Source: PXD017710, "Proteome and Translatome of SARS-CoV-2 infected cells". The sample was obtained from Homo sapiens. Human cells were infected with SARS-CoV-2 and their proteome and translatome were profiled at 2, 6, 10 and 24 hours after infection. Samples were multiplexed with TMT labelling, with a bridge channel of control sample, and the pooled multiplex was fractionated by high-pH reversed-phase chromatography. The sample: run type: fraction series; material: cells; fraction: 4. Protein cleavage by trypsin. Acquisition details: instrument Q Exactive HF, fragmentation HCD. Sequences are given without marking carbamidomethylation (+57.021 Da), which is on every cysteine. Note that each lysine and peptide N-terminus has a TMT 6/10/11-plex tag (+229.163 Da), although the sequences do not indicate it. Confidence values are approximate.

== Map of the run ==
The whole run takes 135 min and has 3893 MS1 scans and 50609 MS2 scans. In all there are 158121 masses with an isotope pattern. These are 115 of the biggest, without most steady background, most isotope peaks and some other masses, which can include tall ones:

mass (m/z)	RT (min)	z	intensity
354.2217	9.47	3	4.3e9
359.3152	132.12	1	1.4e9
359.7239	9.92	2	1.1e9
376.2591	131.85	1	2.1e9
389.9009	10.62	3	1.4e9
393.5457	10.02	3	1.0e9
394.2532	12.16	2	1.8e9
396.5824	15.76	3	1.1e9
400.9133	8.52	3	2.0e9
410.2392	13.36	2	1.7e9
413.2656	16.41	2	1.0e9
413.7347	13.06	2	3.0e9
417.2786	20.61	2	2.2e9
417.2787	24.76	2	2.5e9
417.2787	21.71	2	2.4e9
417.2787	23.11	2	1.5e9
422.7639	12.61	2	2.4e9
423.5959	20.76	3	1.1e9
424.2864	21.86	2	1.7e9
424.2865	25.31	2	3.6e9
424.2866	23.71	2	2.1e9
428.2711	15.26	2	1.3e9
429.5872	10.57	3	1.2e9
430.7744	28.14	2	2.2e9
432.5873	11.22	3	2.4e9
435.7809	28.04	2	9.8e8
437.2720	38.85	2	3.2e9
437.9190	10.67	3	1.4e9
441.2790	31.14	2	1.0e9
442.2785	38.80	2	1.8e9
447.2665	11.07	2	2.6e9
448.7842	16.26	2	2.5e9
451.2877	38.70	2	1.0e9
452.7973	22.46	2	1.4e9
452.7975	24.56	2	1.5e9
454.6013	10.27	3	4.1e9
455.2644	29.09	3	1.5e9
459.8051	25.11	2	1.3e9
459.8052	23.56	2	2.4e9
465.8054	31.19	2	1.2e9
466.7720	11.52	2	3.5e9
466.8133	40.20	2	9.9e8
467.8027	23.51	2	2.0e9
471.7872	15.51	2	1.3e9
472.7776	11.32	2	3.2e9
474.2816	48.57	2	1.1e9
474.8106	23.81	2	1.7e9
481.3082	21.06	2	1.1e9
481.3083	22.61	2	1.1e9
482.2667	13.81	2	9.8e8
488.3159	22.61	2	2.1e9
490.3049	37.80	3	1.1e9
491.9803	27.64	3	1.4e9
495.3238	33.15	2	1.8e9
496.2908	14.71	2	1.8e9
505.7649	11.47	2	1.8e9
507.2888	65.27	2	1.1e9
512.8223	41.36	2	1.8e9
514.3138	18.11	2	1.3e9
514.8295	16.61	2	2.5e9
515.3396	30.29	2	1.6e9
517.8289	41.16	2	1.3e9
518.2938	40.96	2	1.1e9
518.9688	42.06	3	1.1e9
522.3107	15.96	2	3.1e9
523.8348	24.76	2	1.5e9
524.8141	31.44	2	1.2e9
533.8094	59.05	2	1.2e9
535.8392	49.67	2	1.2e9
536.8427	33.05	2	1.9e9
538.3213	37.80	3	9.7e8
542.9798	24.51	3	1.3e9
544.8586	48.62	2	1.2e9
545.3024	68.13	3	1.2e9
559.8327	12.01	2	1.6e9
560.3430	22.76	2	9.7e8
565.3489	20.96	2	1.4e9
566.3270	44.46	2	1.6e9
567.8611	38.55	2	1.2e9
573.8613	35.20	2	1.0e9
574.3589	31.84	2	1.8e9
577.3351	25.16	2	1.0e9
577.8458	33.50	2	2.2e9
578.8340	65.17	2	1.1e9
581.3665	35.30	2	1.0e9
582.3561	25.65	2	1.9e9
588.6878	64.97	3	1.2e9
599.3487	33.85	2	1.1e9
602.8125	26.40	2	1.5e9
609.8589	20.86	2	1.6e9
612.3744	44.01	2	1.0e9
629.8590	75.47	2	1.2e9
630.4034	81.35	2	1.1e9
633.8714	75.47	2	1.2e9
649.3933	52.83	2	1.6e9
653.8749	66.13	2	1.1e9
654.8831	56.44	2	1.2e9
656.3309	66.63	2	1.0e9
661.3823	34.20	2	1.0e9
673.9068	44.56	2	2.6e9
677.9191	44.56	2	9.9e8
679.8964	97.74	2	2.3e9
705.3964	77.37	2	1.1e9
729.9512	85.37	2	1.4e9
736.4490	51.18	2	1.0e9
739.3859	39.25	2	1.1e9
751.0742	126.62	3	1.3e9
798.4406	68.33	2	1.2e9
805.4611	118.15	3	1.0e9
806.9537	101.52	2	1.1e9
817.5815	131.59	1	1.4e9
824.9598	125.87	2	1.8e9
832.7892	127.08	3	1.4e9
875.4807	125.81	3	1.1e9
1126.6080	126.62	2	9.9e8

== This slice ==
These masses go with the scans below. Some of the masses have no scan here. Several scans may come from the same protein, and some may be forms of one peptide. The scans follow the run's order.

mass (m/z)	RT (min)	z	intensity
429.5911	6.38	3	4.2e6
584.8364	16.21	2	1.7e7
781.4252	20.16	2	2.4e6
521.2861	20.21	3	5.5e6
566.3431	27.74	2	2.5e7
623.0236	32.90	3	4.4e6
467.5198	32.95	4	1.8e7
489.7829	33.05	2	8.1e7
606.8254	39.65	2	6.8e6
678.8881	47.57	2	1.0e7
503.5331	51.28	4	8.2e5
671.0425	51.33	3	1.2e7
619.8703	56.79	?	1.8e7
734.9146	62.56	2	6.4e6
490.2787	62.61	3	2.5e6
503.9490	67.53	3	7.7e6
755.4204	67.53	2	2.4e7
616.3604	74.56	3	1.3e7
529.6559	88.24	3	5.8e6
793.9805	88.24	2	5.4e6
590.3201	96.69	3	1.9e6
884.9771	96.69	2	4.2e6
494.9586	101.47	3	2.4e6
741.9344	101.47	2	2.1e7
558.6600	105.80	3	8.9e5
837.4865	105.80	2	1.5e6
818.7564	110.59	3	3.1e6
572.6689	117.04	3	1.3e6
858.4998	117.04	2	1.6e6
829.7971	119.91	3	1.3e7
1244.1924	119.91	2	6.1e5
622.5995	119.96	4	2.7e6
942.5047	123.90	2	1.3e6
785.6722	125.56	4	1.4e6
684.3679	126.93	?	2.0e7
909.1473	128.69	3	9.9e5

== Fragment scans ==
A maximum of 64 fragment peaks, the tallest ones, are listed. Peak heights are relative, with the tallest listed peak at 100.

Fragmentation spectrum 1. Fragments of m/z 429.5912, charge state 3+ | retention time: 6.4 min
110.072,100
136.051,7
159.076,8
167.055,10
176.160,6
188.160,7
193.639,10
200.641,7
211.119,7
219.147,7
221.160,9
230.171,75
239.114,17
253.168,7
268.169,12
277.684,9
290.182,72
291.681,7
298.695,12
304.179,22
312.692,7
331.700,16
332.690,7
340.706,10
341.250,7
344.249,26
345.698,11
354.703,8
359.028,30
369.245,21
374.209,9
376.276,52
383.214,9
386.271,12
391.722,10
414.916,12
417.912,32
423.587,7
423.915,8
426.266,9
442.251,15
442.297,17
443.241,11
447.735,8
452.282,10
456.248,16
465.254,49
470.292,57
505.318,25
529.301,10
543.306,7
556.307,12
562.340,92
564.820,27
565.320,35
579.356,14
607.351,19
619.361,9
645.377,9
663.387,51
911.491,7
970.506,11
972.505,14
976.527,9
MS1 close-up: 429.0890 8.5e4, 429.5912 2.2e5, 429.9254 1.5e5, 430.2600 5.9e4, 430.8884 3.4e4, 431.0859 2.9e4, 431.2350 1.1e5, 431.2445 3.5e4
Suggested sequence: RTHTGEK, probability 0.99
Matched peaks:
y1 +K: 376.276
y2 +E: 505.318
y3 +G: 562.340
y4 +T: 663.387
b1 +R: 386.271
b1++: 193.639
b3++ +TH: 312.692
b6 +TGE: 911.491
b6++: 456.248
y4-H2O: 645.377
b2-NH3: 470.292
b3-NH3: 607.351
b3-NH3++: 304.179
b4-NH3++: 354.703
b5-NH3++: 383.214
b6-NH3++: 447.735
precursor-H2O+++: 423.587
precursor-NH3+++: 423.915
internal TG: 159.076
internal TH-CO: 211.119
internal TH: 239.114
imm(H): 110.072
cleaved tag: 230.171

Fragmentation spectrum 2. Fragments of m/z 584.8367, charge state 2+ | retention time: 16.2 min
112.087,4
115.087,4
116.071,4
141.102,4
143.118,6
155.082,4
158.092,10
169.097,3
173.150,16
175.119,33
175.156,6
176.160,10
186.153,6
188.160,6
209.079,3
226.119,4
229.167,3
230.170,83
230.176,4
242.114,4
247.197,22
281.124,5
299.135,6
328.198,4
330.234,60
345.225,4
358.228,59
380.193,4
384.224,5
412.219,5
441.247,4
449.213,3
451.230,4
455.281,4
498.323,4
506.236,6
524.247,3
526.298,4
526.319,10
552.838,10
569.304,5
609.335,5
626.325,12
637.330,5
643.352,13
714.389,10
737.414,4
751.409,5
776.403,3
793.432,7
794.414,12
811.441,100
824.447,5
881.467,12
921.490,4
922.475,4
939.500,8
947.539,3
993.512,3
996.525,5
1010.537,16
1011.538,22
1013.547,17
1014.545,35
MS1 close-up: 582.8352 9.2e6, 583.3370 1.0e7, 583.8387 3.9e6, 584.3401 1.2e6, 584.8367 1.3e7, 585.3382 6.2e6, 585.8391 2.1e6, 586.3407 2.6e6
Suggested sequence: QPAGPGSGIR, probability 0.99
Matched peaks:
y1 +R: 175.119
y3 +GI: 345.225
y7: 643.352
y8 +A: 714.389
y9 +P: 811.441
b1 +Q: 358.228
b2 +P: 455.281
b3 +A: 526.319
b6 +GPG: 737.414
b7 +S: 824.447
b8 +G: 881.467
y1-NH3: 158.092
y3-NH3: 328.198
y6-NH3: 569.304
y7-NH3: 626.325
y9-H2O: 793.432
y9-NH3: 794.414
a1: 330.234
a3: 498.323
internal PA-CO: 141.102
internal GP: 155.082
internal PA: 169.097
internal PAG: 226.119
internal PGS: 242.114
internal GPGS: 299.135
internal PAGPG: 380.193
internal PGSGI: 412.219
imm(R-NH3): 112.087
cleaved tag: 230.170

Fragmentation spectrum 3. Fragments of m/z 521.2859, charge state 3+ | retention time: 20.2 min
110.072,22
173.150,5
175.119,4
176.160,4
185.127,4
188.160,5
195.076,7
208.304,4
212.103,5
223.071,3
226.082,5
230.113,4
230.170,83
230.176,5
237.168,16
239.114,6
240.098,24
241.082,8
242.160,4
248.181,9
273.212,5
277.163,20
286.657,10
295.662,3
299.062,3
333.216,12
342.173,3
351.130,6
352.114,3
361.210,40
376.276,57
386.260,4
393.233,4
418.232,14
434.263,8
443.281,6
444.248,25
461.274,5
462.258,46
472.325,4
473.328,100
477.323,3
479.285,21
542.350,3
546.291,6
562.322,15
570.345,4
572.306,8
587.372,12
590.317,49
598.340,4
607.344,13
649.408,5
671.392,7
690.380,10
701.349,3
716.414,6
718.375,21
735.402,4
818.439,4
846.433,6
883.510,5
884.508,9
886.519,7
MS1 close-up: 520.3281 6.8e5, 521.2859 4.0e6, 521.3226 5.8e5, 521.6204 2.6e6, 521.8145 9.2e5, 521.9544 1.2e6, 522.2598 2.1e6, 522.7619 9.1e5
Suggested sequence: MTQQQENPK, probability 0.99
Matched peaks:
y1 +K: 376.276
y2 +P: 473.328
y2++: 237.168
y3 +N: 587.372
y4 +E: 716.414
b1 +M: 361.210
b2 +T: 462.258
b3 +Q: 590.317
b4 +Q: 718.375
b5 +Q: 846.433
y3-NH3: 570.345
b2-H2O: 444.248
b3-H2O: 572.306
b4-NH3: 701.349
a1: 333.216
a2: 434.263
a3: 562.322
a4: 690.380
a5: 818.439
internal NP: 212.103
internal TQ: 230.113
cleaved tag: 230.170

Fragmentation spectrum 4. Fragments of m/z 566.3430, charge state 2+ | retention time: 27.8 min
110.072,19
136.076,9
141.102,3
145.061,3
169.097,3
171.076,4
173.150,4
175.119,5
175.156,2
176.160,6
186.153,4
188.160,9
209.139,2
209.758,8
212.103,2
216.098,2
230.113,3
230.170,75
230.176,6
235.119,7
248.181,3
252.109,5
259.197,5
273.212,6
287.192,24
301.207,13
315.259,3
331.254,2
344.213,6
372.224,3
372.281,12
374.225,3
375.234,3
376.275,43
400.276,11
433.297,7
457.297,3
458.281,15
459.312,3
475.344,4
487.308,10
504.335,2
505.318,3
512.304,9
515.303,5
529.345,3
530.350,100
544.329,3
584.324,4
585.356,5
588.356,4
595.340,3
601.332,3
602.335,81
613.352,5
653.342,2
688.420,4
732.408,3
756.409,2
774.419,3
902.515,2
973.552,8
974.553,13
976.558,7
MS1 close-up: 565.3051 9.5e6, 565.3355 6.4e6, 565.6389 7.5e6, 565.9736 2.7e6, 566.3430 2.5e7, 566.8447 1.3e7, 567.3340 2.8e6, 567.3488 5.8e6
Suggested sequence: GLSDPGK, probability 0.98
Matched peaks:
y1 +K: 376.275
y2 +G: 433.297
y3 +P: 530.350
y5 +SD: 732.408
b1 +G: 287.192
b2 +L: 400.276
b3 +S: 487.308
b4 +D: 602.335
b6 +PG: 756.409
b4-H2O: 584.324
a1: 259.197
a2: 372.281
a3: 459.312
cleaved tag: 230.170

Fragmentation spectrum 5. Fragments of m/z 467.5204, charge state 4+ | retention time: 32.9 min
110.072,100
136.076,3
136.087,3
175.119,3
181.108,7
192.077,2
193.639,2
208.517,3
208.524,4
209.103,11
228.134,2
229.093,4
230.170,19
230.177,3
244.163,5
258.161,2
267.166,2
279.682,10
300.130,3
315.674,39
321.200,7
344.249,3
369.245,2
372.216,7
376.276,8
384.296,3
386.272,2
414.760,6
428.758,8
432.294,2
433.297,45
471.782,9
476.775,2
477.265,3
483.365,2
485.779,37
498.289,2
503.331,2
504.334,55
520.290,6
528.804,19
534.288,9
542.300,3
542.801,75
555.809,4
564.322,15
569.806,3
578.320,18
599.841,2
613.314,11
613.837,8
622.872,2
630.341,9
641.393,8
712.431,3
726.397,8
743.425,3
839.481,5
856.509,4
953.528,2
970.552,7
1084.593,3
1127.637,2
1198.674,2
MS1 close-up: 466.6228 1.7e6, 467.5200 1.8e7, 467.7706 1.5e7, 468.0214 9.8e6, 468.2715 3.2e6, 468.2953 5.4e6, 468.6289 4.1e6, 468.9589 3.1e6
Suggested sequence: REDLLNNAAHAGK, probability 0.99
Matched peaks:
y1 +K: 376.276
y2 +G: 433.297
y3 +A: 504.334
y4 +H: 641.393
y4++: 321.200
y5 +A: 712.431
b1 +R: 386.272
b1++: 193.639
b2++ +E: 258.161
b3 +D: 630.341
b3++: 315.674
b4 +L: 743.425
b4++: 372.216
b5 +L: 856.509
b5++: 428.758
b6 +N: 970.552
b6++: 485.779
b7 +N: 1084.593
b7++: 542.801
b8++ +A: 578.320
b9++ +A: 613.837
b2-NH3: 498.289
b3-NH3: 613.314
b4-NH3: 726.397
b5-NH3: 839.481
b6-NH3: 953.528
b6-H2O++: 476.775
b6-NH3++: 477.265
b7-NH3++: 534.288
b8-NH3++: 569.806
internal AH-CO: 181.108
internal AH: 209.103
internal LN: 228.134
internal NN: 229.093
internal NNA: 300.130
imm(H): 110.072
cleaved tag: 230.170

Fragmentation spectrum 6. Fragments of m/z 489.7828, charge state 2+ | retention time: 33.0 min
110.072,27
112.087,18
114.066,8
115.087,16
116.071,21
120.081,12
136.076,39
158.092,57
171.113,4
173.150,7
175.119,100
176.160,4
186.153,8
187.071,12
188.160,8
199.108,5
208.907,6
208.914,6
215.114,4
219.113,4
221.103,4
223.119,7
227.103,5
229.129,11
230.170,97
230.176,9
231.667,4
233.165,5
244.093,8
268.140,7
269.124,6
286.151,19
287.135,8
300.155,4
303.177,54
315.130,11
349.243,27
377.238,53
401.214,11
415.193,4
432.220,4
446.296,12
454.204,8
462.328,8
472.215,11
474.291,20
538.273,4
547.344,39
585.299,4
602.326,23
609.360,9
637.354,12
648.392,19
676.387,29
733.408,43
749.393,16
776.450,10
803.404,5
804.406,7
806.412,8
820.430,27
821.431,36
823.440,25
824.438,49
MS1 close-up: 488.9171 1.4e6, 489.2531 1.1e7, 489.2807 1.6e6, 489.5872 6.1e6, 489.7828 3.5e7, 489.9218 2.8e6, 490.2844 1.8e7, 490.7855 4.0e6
Suggested sequence: FIGEGAR, probability 0.95
Matched peaks:
y1 +R: 175.119
y3 +GA: 303.177
y4 +E: 432.220
y6 +IG: 602.326
b1 +F: 377.238
b3 +IG: 547.344
b4 +E: 676.387
b5 +G: 733.408
y1-NH3: 158.092
y2-NH3: 229.129
y3-NH3: 286.151
y4-NH3: 415.193
y5-NH3: 472.215
y6-NH3: 585.299
a1: 349.243
a2: 462.328
a4: 648.392
internal IG: 171.113
internal GE: 187.071
internal GEG: 244.093
internal IGE: 300.155
internal GEGA: 315.130
imm(R-NH3): 112.087
imm(F): 120.081
cleaved tag: 230.170

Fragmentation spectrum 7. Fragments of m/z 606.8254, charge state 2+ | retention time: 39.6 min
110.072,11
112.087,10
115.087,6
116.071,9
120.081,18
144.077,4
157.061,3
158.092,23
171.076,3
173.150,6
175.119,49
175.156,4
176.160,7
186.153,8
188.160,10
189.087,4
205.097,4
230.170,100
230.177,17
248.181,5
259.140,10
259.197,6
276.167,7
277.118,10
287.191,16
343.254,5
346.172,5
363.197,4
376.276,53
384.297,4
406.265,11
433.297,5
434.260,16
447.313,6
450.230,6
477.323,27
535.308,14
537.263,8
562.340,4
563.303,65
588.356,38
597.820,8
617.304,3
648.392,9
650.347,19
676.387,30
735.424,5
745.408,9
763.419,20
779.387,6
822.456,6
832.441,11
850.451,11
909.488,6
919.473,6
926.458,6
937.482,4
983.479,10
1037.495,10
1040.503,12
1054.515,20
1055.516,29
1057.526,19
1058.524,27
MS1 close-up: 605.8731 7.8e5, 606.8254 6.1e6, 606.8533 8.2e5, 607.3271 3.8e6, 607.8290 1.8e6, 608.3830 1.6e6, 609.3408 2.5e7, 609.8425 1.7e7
Suggested sequence: GFELSSSTR, probability 0.99
Matched peaks:
y1 +R: 175.119
y2 +T: 276.167
y3 +S: 363.197
y4 +S: 450.230
y5 +S: 537.263
y6 +L: 650.347
y7 +E: 779.387
y8 +F: 926.458
b1 +G: 287.191
b2 +F: 434.260
b3 +E: 563.303
b4 +L: 676.387
b5 +S: 763.419
b6 +S: 850.451
b7 +S: 937.482
y1-NH3: 158.092
y2-NH3: 259.140
y3-NH3: 346.172
b5-H2O: 745.408
b6-H2O: 832.441
b7-H2O: 919.473
a1: 259.197
a2: 406.265
a3: 535.308
a4: 648.392
a5: 735.424
a6: 822.456
a7: 909.488
precursor-H2O++: 597.820
internal ST-H2O: 171.076
internal ST: 189.087
internal FE: 277.118
imm(R-NH3): 112.087
imm(F): 120.081
cleaved tag: 230.170

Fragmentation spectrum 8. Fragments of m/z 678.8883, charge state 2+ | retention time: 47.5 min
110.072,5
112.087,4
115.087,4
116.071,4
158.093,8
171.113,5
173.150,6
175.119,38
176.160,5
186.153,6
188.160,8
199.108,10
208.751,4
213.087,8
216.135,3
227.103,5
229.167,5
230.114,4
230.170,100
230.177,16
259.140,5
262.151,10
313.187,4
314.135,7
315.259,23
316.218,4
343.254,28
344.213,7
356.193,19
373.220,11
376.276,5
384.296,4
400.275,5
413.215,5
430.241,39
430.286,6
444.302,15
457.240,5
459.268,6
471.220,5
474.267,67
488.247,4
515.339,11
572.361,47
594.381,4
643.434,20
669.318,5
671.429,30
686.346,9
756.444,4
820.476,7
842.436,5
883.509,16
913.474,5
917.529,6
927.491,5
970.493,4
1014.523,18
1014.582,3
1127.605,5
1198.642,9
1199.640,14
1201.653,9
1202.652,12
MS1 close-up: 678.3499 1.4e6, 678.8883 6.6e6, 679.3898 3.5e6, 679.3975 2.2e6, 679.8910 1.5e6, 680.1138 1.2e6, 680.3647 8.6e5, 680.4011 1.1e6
Suggested sequence: LTAGVPDTPTR, probability 0.99
Matched peaks:
y1 +R: 175.119
y3 +PT: 373.220
y4 +T: 474.267
y6 +PD: 686.346
y8 +GV: 842.436
y9 +A: 913.474
y9++: 457.240
y10 +T: 1014.523
b1 +L: 343.254
b2 +T: 444.302
b3 +A: 515.339
b4 +G: 572.361
b5 +V: 671.429
b7 +PD: 883.509
y1-NH3: 158.093
y2-NH3: 259.140
y3-NH3: 356.193
y6-NH3: 669.318
a1: 315.259
a5: 643.434
internal TP-CO: 171.113
internal TP: 199.108
internal PD: 213.087
internal TAG: 230.114
internal PDT: 314.135
imm(R-NH3): 112.087
cleaved tag: 230.170
Probable second peptide in the scan: NPPPEFAK, 2+, precursor 679.40. Ions: y1 376.276, y3 594.381, y5 820.476, y6 917.529, y7 1014.582

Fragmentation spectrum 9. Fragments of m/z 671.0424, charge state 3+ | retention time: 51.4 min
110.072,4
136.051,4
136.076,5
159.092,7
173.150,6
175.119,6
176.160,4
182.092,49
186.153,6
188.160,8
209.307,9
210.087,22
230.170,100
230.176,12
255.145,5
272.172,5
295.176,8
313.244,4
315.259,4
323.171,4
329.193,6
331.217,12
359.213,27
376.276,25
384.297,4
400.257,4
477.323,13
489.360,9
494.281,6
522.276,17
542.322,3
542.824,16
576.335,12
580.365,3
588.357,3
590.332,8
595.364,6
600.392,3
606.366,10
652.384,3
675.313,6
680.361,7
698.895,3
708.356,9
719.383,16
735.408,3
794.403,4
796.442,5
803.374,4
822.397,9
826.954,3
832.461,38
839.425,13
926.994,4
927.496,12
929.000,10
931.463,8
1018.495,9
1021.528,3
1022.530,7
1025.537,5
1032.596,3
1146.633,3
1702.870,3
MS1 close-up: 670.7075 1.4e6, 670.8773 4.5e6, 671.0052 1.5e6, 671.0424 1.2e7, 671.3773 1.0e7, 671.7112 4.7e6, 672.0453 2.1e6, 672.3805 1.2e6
Suggested sequence: EYWNKPEETK, probability 0.99
Matched peaks:
y1 +K: 376.276
y2 +T: 477.323
y3 +E: 606.366
y4 +E: 735.408
y5 +P: 832.461
y6++ +K: 595.364
y7++ +N: 652.384
y9++ +YW: 826.954
b1 +E: 359.213
b2 +Y: 522.276
b3 +W: 708.356
b4 +N: 822.397
b5++ +K: 590.332
y3-H2O: 588.357
y3-NH3++: 295.176
a1: 331.217
a2: 494.281
a3: 680.361
a4: 794.403
imm(Y): 136.076
imm(W): 159.092
cleaved tag: 230.170

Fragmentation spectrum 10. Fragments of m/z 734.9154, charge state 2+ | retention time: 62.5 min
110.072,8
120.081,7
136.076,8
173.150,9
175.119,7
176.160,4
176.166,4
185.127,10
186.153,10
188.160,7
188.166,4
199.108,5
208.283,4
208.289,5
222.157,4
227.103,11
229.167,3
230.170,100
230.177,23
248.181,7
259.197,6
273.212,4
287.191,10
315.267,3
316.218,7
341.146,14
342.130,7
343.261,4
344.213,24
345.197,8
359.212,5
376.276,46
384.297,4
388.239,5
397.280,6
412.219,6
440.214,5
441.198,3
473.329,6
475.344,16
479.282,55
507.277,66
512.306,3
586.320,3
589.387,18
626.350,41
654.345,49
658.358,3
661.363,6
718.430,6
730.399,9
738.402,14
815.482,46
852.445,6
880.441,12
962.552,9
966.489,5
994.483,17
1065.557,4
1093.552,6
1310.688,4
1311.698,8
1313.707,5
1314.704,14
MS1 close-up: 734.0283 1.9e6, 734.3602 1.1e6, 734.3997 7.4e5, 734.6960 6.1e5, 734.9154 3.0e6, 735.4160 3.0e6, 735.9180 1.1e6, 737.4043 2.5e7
Suggested sequence: GGYFPENVK, probability 0.99
Matched peaks:
y1 +K: 376.276
y2 +V: 475.344
y3 +N: 589.387
y4 +E: 718.430
y5 +P: 815.482
y6 +F: 962.552
b1 +G: 287.191
b2 +G: 344.213
b3 +Y: 507.277
b4 +F: 654.345
b6 +PE: 880.441
b7 +N: 994.483
b8 +V: 1093.552
a1: 259.197
a2: 316.218
a3: 479.282
a4: 626.350
a6: 852.445
a7: 966.489
a8: 1065.557
internal PE-CO: 199.108
internal PE: 227.103
internal PEN: 341.146
internal PENV: 440.214
imm(F): 120.081
imm(Y): 136.076
cleaved tag: 230.170

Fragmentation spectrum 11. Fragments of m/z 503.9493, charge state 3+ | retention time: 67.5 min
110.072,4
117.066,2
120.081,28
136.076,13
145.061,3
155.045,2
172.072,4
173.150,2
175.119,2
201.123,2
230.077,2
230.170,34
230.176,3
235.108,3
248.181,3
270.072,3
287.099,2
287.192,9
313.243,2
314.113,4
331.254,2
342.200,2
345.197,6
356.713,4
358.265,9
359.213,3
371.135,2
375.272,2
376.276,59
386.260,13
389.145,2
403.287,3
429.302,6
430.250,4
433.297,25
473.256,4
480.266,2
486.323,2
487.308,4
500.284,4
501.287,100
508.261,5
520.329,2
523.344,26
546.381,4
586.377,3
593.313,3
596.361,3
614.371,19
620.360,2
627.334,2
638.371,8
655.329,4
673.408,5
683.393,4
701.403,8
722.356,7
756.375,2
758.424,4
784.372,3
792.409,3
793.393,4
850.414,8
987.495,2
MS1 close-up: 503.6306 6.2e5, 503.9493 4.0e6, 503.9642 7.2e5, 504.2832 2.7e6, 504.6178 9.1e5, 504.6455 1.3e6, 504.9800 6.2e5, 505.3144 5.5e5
Suggested sequence: GVDLSGNDFK, probability 0.99
Matched peaks:
y1 +K: 376.276
y2 +F: 523.344
y3 +D: 638.371
b1 +G: 287.192
b2 +V: 386.260
b3 +D: 501.287
b4 +L: 614.371
b5 +S: 701.403
b6 +G: 758.424
b8 +ND: 987.495
y3-H2O: 620.360
y5-NH3: 792.409
b4-H2O: 596.361
b5-H2O: 683.393
a2: 358.265
a4: 586.377
a5: 673.408
internal SG-CO: 117.066
internal SG: 145.061
internal GN: 172.072
internal LS: 201.123
internal ND: 230.077
internal GND: 287.099
imm(F): 120.081
cleaved tag: 230.170

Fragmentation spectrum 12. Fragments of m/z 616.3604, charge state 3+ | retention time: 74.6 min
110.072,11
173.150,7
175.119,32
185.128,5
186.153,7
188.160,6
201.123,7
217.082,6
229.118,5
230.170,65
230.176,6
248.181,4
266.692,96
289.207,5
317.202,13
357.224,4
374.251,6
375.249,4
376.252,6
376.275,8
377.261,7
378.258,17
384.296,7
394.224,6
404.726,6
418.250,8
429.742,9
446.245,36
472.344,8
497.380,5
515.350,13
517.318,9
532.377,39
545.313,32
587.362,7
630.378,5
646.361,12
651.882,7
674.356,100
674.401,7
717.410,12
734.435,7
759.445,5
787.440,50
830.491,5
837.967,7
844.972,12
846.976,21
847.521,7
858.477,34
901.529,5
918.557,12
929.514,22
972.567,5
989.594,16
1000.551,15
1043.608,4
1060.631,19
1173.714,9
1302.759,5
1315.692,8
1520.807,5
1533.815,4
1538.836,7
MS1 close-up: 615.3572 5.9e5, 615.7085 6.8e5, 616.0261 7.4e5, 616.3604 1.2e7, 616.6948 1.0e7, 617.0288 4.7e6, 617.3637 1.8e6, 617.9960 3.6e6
Suggested sequence: SEVELAAALSDKR, probability 0.99
Matched peaks:
y1 +R: 175.119
y2 +K: 532.377
y2++: 266.692
y4 +SD: 734.435
y5 +L: 847.521
y6 +A: 918.557
y7 +A: 989.594
y8 +A: 1060.631
y9 +L: 1173.714
y9++: 587.362
y10 +E: 1302.759
y10++: 651.882
b1 +S: 317.202
b2 +E: 446.245
b3 +V: 545.313
b4 +E: 674.356
b5 +L: 787.440
b6 +A: 858.477
b7 +A: 929.514
b8 +A: 1000.551
b11 +LSD: 1315.692
y2-NH3: 515.350
y3-NH3: 630.378
y4-NH3: 717.410
y5-NH3: 830.491
y6-NH3: 901.529
y7-NH3: 972.567
y8-NH3: 1043.608
a1: 289.207
a2: 418.250
a3: 517.318
a4: 646.361
a5: 759.445
internal LA: 185.128
internal LS: 201.123
internal EV: 229.118
cleaved tag: 230.170

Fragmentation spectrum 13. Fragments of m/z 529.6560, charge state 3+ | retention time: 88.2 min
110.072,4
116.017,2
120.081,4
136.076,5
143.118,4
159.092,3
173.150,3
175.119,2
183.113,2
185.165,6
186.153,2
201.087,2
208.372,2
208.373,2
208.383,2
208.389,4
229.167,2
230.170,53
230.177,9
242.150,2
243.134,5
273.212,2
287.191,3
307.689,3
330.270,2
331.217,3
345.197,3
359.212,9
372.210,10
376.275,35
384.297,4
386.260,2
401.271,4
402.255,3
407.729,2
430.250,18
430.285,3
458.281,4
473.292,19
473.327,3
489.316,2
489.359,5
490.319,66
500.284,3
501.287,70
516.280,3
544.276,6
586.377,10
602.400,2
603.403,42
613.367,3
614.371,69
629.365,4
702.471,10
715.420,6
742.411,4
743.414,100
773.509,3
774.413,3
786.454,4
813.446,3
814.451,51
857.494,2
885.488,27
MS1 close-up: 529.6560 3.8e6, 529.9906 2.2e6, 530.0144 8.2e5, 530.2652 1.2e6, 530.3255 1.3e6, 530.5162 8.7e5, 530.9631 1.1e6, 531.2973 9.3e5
Suggested sequence: EAALEAAVLNK, probability 0.99
Matched peaks:
y1 +K: 376.275
y2 +N: 490.319
y3 +L: 603.403
y4 +V: 702.471
y5 +A: 773.509
b1 +E: 359.212
b2 +A: 430.250
b3 +A: 501.287
b4 +L: 614.371
b5 +E: 743.414
b6 +A: 814.451
b7 +A: 885.488
y3-NH3: 586.377
a1: 331.217
a2: 402.255
a3: 473.292
a5: 715.420
a6: 786.454
a7: 857.494
internal EA: 201.087
internal AAV: 242.150
internal LE: 243.134
cleaved tag: 230.170

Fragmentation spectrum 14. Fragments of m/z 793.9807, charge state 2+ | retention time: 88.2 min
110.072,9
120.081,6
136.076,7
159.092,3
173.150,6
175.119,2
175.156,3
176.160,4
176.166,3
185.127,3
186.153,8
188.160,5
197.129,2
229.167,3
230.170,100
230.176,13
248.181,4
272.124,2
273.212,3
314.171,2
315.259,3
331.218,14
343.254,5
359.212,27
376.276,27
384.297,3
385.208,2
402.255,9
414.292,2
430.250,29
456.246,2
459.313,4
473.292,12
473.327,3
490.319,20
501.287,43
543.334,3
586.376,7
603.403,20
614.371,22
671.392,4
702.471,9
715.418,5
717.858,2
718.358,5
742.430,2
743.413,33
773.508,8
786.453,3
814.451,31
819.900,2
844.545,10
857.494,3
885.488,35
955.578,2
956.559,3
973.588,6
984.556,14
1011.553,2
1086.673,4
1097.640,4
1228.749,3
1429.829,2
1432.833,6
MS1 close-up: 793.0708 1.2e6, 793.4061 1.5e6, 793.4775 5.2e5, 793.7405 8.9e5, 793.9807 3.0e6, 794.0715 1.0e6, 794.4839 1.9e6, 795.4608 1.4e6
Same neutral mass as scan 13, at another charge and at about the same time. The peaks in common include that scan's b5, b6, b7, y1, y2, y3, y4 and y5.
Suggested sequence: EAALEAAVLNK, probability 0.99
Matched peaks:
y1 +K: 376.276
y2 +N: 490.319
y3 +L: 603.403
y4 +V: 702.471
y5 +A: 773.508
y6 +A: 844.545
y7 +E: 973.588
y8 +L: 1086.673
y10 +AA: 1228.749
b1 +E: 359.212
b2 +A: 430.250
b3 +A: 501.287
b4 +L: 614.371
b5 +E: 743.413
b6 +A: 814.451
b7 +A: 885.488
b8 +V: 984.556
b9 +L: 1097.640
y3-NH3: 586.376
y7-H2O: 955.578
y7-NH3: 956.559
a1: 331.218
a2: 402.255
a3: 473.292
a5: 715.418
a6: 786.453
a7: 857.494
internal AL: 185.127
internal EAA: 272.124
internal ALE: 314.171
internal AALE: 385.208
cleaved tag: 230.170

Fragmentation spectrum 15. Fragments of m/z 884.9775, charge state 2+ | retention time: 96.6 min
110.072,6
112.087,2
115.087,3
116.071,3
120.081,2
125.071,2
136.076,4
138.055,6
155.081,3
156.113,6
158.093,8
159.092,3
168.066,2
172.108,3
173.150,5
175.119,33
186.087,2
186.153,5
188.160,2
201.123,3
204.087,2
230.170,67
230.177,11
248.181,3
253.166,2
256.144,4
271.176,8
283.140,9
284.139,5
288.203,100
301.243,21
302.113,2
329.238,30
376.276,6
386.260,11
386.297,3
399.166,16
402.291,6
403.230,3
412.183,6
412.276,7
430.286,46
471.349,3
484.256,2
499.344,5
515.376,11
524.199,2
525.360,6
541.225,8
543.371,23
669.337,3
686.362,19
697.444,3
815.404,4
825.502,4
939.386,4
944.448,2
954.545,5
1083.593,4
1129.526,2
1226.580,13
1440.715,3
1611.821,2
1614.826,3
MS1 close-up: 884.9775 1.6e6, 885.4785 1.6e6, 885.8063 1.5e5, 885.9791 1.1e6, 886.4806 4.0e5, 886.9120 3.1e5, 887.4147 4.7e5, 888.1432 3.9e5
Suggested sequence: VTLPGQEEPWDIR, probability 0.99
Matched peaks:
y1 +R: 175.119
y2 +I: 288.203
y3 +D: 403.230
y5 +PW: 686.362
y6 +E: 815.404
y7 +E: 944.448
y9 +GQ: 1129.526
y10 +P: 1226.580
y12 +TL: 1440.715
b1 +V: 329.238
b2 +T: 430.286
b3 +L: 543.371
b5 +PG: 697.444
b6 +Q: 825.502
b7 +E: 954.545
b8 +E: 1083.593
y1-NH3: 158.093
y2-NH3: 271.176
y5-NH3: 669.337
b2-H2O: 412.276
b3-H2O: 525.360
a1: 301.243
a2: 402.291
a3: 515.376
internal PG: 155.081
internal GQ: 186.087
internal PW-CO: 256.144
internal PGQ: 283.140
internal PW: 284.139
internal WD: 302.113
internal PWD: 399.166
internal PGQE: 412.183
internal PGQEE: 541.225
imm(R-NH3): 112.087
imm(W): 159.092
cleaved tag: 230.170

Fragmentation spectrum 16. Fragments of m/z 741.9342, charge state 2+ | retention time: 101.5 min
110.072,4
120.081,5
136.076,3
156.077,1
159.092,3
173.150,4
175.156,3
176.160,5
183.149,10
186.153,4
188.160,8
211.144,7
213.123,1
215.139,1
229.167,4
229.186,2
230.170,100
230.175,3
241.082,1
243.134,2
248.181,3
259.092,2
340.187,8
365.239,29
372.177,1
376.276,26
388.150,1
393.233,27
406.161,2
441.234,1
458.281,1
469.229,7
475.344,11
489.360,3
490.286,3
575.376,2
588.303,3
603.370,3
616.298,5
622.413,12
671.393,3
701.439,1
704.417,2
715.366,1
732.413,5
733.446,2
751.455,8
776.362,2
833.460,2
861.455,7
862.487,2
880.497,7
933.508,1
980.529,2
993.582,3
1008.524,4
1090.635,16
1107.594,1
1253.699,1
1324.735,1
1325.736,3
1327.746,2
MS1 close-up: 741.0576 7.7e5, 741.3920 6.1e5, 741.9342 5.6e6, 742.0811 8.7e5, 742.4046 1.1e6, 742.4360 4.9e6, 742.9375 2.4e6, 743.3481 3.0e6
Suggested sequence: YPLEEFVK, probability 0.99
Matched peaks:
y1 +K: 376.276
y2 +V: 475.344
y3 +F: 622.413
y4 +E: 751.455
y5 +E: 880.497
y6 +L: 993.582
y7 +P: 1090.635
b1 +Y: 393.233
b2 +P: 490.286
b3 +L: 603.370
b4 +E: 732.413
b5 +E: 861.455
b6 +F: 1008.524
b7 +V: 1107.594
y4-H2O: 733.446
y5-H2O: 862.487
a1: 365.239
a3: 575.376
a4: 704.417
a5: 833.460
a6: 980.529
internal PL-CO: 183.149
internal PL: 211.144
internal LE-CO: 215.139
internal EE-H2O: 241.082
internal LE: 243.134
internal EE: 259.092
internal PLE: 340.187
internal LEE: 372.177
internal EEF-H2O: 388.150
internal EEF: 406.161
internal PLEE: 469.229
internal PLEEF: 616.298
internal PLEEFV: 715.366
imm(F): 120.081
imm(Y): 136.076
cleaved tag: 230.170

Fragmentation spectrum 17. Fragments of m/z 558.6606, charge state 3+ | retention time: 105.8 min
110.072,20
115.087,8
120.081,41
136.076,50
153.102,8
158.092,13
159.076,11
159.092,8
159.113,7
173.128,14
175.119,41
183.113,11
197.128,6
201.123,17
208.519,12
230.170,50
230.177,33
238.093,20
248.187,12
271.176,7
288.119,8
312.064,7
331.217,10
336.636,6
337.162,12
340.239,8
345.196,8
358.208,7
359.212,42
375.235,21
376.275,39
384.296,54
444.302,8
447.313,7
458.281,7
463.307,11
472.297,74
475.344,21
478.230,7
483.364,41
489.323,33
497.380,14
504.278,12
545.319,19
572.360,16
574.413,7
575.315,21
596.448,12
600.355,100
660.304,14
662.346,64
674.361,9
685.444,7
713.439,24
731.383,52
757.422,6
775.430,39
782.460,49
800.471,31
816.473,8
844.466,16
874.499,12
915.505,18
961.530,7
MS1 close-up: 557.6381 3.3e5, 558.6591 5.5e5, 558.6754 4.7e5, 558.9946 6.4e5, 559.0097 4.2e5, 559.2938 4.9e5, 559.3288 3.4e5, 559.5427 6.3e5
Suggested sequence: ELQLSVLSAESLR, probability 0.99
Matched peaks:
y1 +R: 175.119
y3 +SL: 375.235
y4 +E: 504.278
y5 +A: 575.315
y6 +S: 662.346
y7 +L: 775.430
y8 +V: 874.499
y9 +S: 961.530
b1 +E: 359.212
b2 +L: 472.297
b3 +Q: 600.355
b4 +L: 713.439
b5 +S: 800.471
y1-NH3: 158.092
y2-NH3: 271.176
y3-NH3: 358.208
y7-H2O: 757.422
b5-H2O: 782.460
a1: 331.217
a2: 444.302
a3: 572.360
a4: 685.444
internal SA: 159.076
internal LS-CO: 173.128
internal LS-H2O: 183.113
internal LS: 201.123
internal SAE: 288.119
cleaved tag: 230.170

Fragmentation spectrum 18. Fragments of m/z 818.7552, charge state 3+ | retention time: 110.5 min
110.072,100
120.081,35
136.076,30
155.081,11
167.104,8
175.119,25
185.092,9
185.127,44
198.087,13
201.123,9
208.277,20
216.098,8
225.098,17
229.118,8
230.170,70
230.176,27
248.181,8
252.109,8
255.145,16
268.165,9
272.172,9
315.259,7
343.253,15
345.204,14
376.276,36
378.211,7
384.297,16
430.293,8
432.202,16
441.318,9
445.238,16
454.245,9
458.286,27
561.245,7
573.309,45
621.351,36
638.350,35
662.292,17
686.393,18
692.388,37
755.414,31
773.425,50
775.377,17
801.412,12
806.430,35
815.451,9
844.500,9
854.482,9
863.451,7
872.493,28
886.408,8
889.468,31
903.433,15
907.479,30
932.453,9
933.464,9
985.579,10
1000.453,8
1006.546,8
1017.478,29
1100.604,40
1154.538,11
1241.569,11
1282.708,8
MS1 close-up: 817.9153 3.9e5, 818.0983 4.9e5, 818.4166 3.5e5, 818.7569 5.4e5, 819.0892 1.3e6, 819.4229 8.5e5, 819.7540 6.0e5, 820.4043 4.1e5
Suggested sequence: LDDLSVLDLSHNQLTECPR, probability 0.99
Matched peaks:
y1 +R: 175.119
y2 +P: 272.172
y3 +C: 432.202
y4 +E: 561.245
y5 +T: 662.292
y6 +L: 775.377
y7 +Q: 903.433
y8 +N: 1017.478
y9 +H: 1154.538
y10 +S: 1241.569
b1 +L: 343.253
b2 +D: 458.286
b3 +D: 573.309
b4 +L: 686.393
b5 +S: 773.425
b6 +V: 872.493
b7 +L: 985.579
b8 +D: 1100.604
y2-NH3: 255.145
y7-NH3: 886.408
y8-NH3: 1000.453
b5-H2O: 755.414
b6-H2O: 854.482
b10-H2O: 1282.708
a1: 315.259
a6: 844.500
internal LS: 201.123
internal SH: 225.098
internal DL: 229.118
internal HN: 252.109
imm(H): 110.072
cleaved tag: 230.170

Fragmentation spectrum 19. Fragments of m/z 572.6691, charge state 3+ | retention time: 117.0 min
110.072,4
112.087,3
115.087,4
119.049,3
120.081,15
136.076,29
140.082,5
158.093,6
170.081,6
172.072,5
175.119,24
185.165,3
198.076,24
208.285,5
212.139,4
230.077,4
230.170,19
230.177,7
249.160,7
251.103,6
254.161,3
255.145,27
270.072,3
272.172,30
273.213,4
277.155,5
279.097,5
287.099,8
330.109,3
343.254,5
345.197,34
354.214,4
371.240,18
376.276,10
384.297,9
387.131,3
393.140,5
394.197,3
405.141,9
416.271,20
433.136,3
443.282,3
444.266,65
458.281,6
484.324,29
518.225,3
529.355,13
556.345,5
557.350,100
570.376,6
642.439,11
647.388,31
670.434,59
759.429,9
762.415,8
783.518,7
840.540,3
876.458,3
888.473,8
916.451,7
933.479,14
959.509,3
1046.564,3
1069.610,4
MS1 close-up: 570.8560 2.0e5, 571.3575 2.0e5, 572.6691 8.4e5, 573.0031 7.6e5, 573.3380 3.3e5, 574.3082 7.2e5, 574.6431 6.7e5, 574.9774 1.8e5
Suggested sequence: DVLLLGNDYIVPR, probability 0.99
Matched peaks:
y1 +R: 175.119
y2 +P: 272.172
y3 +V: 371.240
y4 +I: 484.324
y5 +Y: 647.388
y6 +D: 762.415
y7 +N: 876.458
y8 +G: 933.479
y9 +L: 1046.564
b1 +D: 345.197
b2 +V: 444.266
b3 +L: 557.350
b4 +L: 670.434
b5 +L: 783.518
b6 +G: 840.540
b8 +ND: 1069.610
y1-NH3: 158.093
y2-H2O: 254.161
y2-NH3: 255.145
y3-NH3: 354.214
y8-NH3: 916.451
a2: 416.271
a3: 529.355
a4: 642.439
internal GN: 172.072
internal ND: 230.077
internal YI-CO: 249.160
internal DY-CO: 251.103
internal YI: 277.155
internal DY: 279.097
internal GND: 287.099
internal NDY: 393.140
imm(R-NH3): 112.087
imm(Y): 136.076
cleaved tag: 230.170

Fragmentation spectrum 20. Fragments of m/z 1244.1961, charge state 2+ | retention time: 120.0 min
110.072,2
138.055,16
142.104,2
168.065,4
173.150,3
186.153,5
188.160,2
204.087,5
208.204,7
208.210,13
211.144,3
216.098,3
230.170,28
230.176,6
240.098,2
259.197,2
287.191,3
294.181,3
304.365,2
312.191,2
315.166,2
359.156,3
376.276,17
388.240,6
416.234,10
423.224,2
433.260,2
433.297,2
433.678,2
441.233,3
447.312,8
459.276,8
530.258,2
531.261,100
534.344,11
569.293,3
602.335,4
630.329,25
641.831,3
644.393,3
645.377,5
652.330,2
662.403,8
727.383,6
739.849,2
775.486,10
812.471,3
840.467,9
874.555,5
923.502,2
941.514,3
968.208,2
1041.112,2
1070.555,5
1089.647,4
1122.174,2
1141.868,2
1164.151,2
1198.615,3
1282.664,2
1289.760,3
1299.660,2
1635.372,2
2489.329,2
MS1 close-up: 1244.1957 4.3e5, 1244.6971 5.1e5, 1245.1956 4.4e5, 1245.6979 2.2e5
Suggested sequence: GEDVPLTEQTVSQVLQSAK, probability 0.99
Matched peaks:
y1 +K: 376.276
y2 +A: 447.312
y3 +S: 534.344
y4 +Q: 662.403
y5 +L: 775.486
y6 +V: 874.555
y8 +SQ: 1089.647
y10 +TV: 1289.760
b1 +G: 287.191
b2 +E: 416.234
b3 +D: 531.261
b4 +V: 630.329
b5 +P: 727.383
b6 +L: 840.467
b7 +T: 941.514
b8 +E: 1070.555
b9 +Q: 1198.615
b10 +T: 1299.660
y4-H2O: 644.393
b7-H2O: 923.502
a1: 259.197
a2: 388.240
a4: 602.335
a6: 812.471
internal PL: 211.144
internal SQ: 216.098
internal PLT-H2O: 294.181
internal PLT: 312.191
internal VSQ: 315.166
internal TEQ: 359.156
internal PLTE: 441.233
internal PLTEQ: 569.293
cleaved tag: 230.170

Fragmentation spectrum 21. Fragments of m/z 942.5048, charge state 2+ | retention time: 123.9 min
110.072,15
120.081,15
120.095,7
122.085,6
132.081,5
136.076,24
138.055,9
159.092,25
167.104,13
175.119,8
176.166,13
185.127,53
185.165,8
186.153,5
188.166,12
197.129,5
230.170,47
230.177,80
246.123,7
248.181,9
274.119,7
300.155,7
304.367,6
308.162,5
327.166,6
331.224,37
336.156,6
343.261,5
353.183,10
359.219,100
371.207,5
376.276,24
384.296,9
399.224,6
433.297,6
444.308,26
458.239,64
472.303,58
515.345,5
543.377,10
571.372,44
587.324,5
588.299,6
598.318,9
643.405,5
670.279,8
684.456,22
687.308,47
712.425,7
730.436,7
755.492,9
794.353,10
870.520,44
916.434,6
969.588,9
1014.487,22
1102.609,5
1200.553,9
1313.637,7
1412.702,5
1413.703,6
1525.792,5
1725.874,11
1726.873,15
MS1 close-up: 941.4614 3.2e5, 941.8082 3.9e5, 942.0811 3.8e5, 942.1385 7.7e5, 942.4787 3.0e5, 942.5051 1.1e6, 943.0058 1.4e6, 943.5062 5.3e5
Suggested sequence: no reliable match

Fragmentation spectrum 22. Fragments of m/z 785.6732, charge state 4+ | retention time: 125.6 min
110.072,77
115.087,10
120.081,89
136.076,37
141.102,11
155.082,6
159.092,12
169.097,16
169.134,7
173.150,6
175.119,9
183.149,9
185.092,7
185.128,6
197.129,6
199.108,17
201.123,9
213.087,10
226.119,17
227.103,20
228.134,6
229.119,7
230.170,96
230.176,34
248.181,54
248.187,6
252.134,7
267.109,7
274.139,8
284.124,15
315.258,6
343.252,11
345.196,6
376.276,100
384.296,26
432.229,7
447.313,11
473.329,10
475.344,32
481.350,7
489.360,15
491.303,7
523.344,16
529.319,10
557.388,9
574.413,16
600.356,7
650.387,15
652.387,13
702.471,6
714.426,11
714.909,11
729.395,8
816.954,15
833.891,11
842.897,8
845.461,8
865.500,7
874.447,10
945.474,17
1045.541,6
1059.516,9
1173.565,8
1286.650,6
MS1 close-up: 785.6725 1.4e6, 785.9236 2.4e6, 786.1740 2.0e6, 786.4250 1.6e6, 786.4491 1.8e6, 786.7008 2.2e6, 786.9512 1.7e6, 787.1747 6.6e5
Suggested sequence: EGLAESEPMICHTLPLPEGFQVVK, probability 0.90
Matched peaks:
y1 +K: 376.276
y2 +V: 475.344
y3 +V: 574.413
y4 +Q: 702.471
b3 +EGL: 529.319
b4 +A: 600.356
b5 +E: 729.395
b7 +SE: 945.474
b9 +PM: 1173.565
b10 +I: 1286.650
b13++ +CHT: 842.897
y3-NH3: 557.388
b13-H2O++: 833.891
internal PEG: 284.124
imm(H): 110.072
imm(F): 120.081
cleaved tag: 230.170

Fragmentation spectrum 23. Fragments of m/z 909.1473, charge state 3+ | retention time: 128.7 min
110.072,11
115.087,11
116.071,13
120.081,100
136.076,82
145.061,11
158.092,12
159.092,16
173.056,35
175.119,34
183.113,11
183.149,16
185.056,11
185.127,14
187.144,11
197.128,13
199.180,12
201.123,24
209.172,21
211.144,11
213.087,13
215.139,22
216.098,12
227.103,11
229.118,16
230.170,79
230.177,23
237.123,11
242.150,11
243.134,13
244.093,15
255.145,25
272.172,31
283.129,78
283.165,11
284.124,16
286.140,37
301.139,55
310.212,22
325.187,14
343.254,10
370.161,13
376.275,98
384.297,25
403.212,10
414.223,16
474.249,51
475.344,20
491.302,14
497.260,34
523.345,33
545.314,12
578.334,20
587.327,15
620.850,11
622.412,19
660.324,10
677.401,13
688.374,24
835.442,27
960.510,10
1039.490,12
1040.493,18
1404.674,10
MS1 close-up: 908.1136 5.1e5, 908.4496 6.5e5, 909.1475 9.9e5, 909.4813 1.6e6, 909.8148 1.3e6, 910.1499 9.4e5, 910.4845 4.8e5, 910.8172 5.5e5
Suggested sequence: not identified

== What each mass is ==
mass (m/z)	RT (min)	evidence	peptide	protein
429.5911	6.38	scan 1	RTHTGEK	CTCF (or a close relative)
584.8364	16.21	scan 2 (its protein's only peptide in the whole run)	QPAGPGSGIR	SUMF2 (rests on one peptide)
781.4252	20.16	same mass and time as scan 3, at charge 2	MTQQQENPK	FLII
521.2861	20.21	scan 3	MTQQQENPK	FLII
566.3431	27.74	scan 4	GLSDPGK	HNF4A
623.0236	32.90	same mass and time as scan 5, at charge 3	REDLLNNAAHAGK	ABAT
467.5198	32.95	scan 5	REDLLNNAAHAGK	ABAT
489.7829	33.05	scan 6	FIGEGAR	PSMC5
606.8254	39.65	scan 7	GFELSSSTR	PIK3C2A
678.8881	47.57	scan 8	LTAGVPDTPTR	ITGB4
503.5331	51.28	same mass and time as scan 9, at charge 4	EYWNKPEETK	ACSF3
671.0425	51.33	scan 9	EYWNKPEETK	ACSF3
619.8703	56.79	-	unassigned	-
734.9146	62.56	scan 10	GGYFPENVK	FLII
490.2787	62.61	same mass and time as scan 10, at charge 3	GGYFPENVK	FLII
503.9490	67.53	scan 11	GVDLSGNDFK	FLII
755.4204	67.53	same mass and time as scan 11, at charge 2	GVDLSGNDFK	FLII
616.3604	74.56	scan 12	SEVELAAALSDKR	LMNB2
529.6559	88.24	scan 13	EAALEAAVLNK	FAM120A
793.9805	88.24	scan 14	EAALEAAVLNK	FAM120A
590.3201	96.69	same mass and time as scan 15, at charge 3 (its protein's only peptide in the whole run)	VTLPGQEEPWDIR	URM1 (rests on one peptide)
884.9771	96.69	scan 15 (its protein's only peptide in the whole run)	VTLPGQEEPWDIR	URM1 (rests on one peptide)
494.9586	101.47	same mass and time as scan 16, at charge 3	YPLEEFVK	ABAT
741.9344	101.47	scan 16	YPLEEFVK	ABAT
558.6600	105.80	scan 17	ELQLSVLSAESLR	PIK3C2A
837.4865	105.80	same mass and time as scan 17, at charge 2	ELQLSVLSAESLR	PIK3C2A
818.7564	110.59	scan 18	LDDLSVLDLSHNQLTECPR	FLII
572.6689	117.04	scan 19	DVLLLGNDYIVPR	HNF4A
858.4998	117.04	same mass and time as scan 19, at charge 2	DVLLLGNDYIVPR	HNF4A
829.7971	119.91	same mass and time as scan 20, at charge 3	GEDVPLTEQTVSQVLQSAK	COPZ1
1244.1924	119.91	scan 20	GEDVPLTEQTVSQVLQSAK	COPZ1
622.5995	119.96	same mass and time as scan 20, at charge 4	GEDVPLTEQTVSQVLQSAK	COPZ1
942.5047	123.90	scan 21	unassigned	-
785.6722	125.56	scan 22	EGLAESEPMICHTLPLPEGFQVVK	CTCF
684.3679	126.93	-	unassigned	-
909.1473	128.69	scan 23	unassigned	-

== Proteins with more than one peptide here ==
- Scans 1 and 22: 2 peptides of Transcriptional repressor CTCF (CTCF, P49711). These scans cover residues 145-168 and 515-521 of its 727 residues. 1 of the peptides could also come from a close relative.
- Scans 3, 10, 11 and 18: 4 peptides of Protein flightless-1 homolog (FLII, Q13045). These scans cover residues 12-30, 103-121 and 1021-1029 of its 1269 residues.
- Scans 4 and 19: 2 peptides of Hepatocyte nuclear factor 4-alpha (HNF4A, P41235). These scans cover residues 241-253 and 301-307 of its 474 residues.
- Scans 5 and 16: 2 peptides of 4-aminobutyrate aminotransferase, mitochondrial (ABAT, P80404). These scans cover residues 253-260 and 401-413 of its 500 residues.
- Scans 7 and 17: 2 peptides of Phosphatidylinositol 4-phosphate 3-kinase C2 domain-containing subunit alpha (PIK3C2A, O00443). These scans cover residues 54-62 and 1641-1653 of its 1686 residues.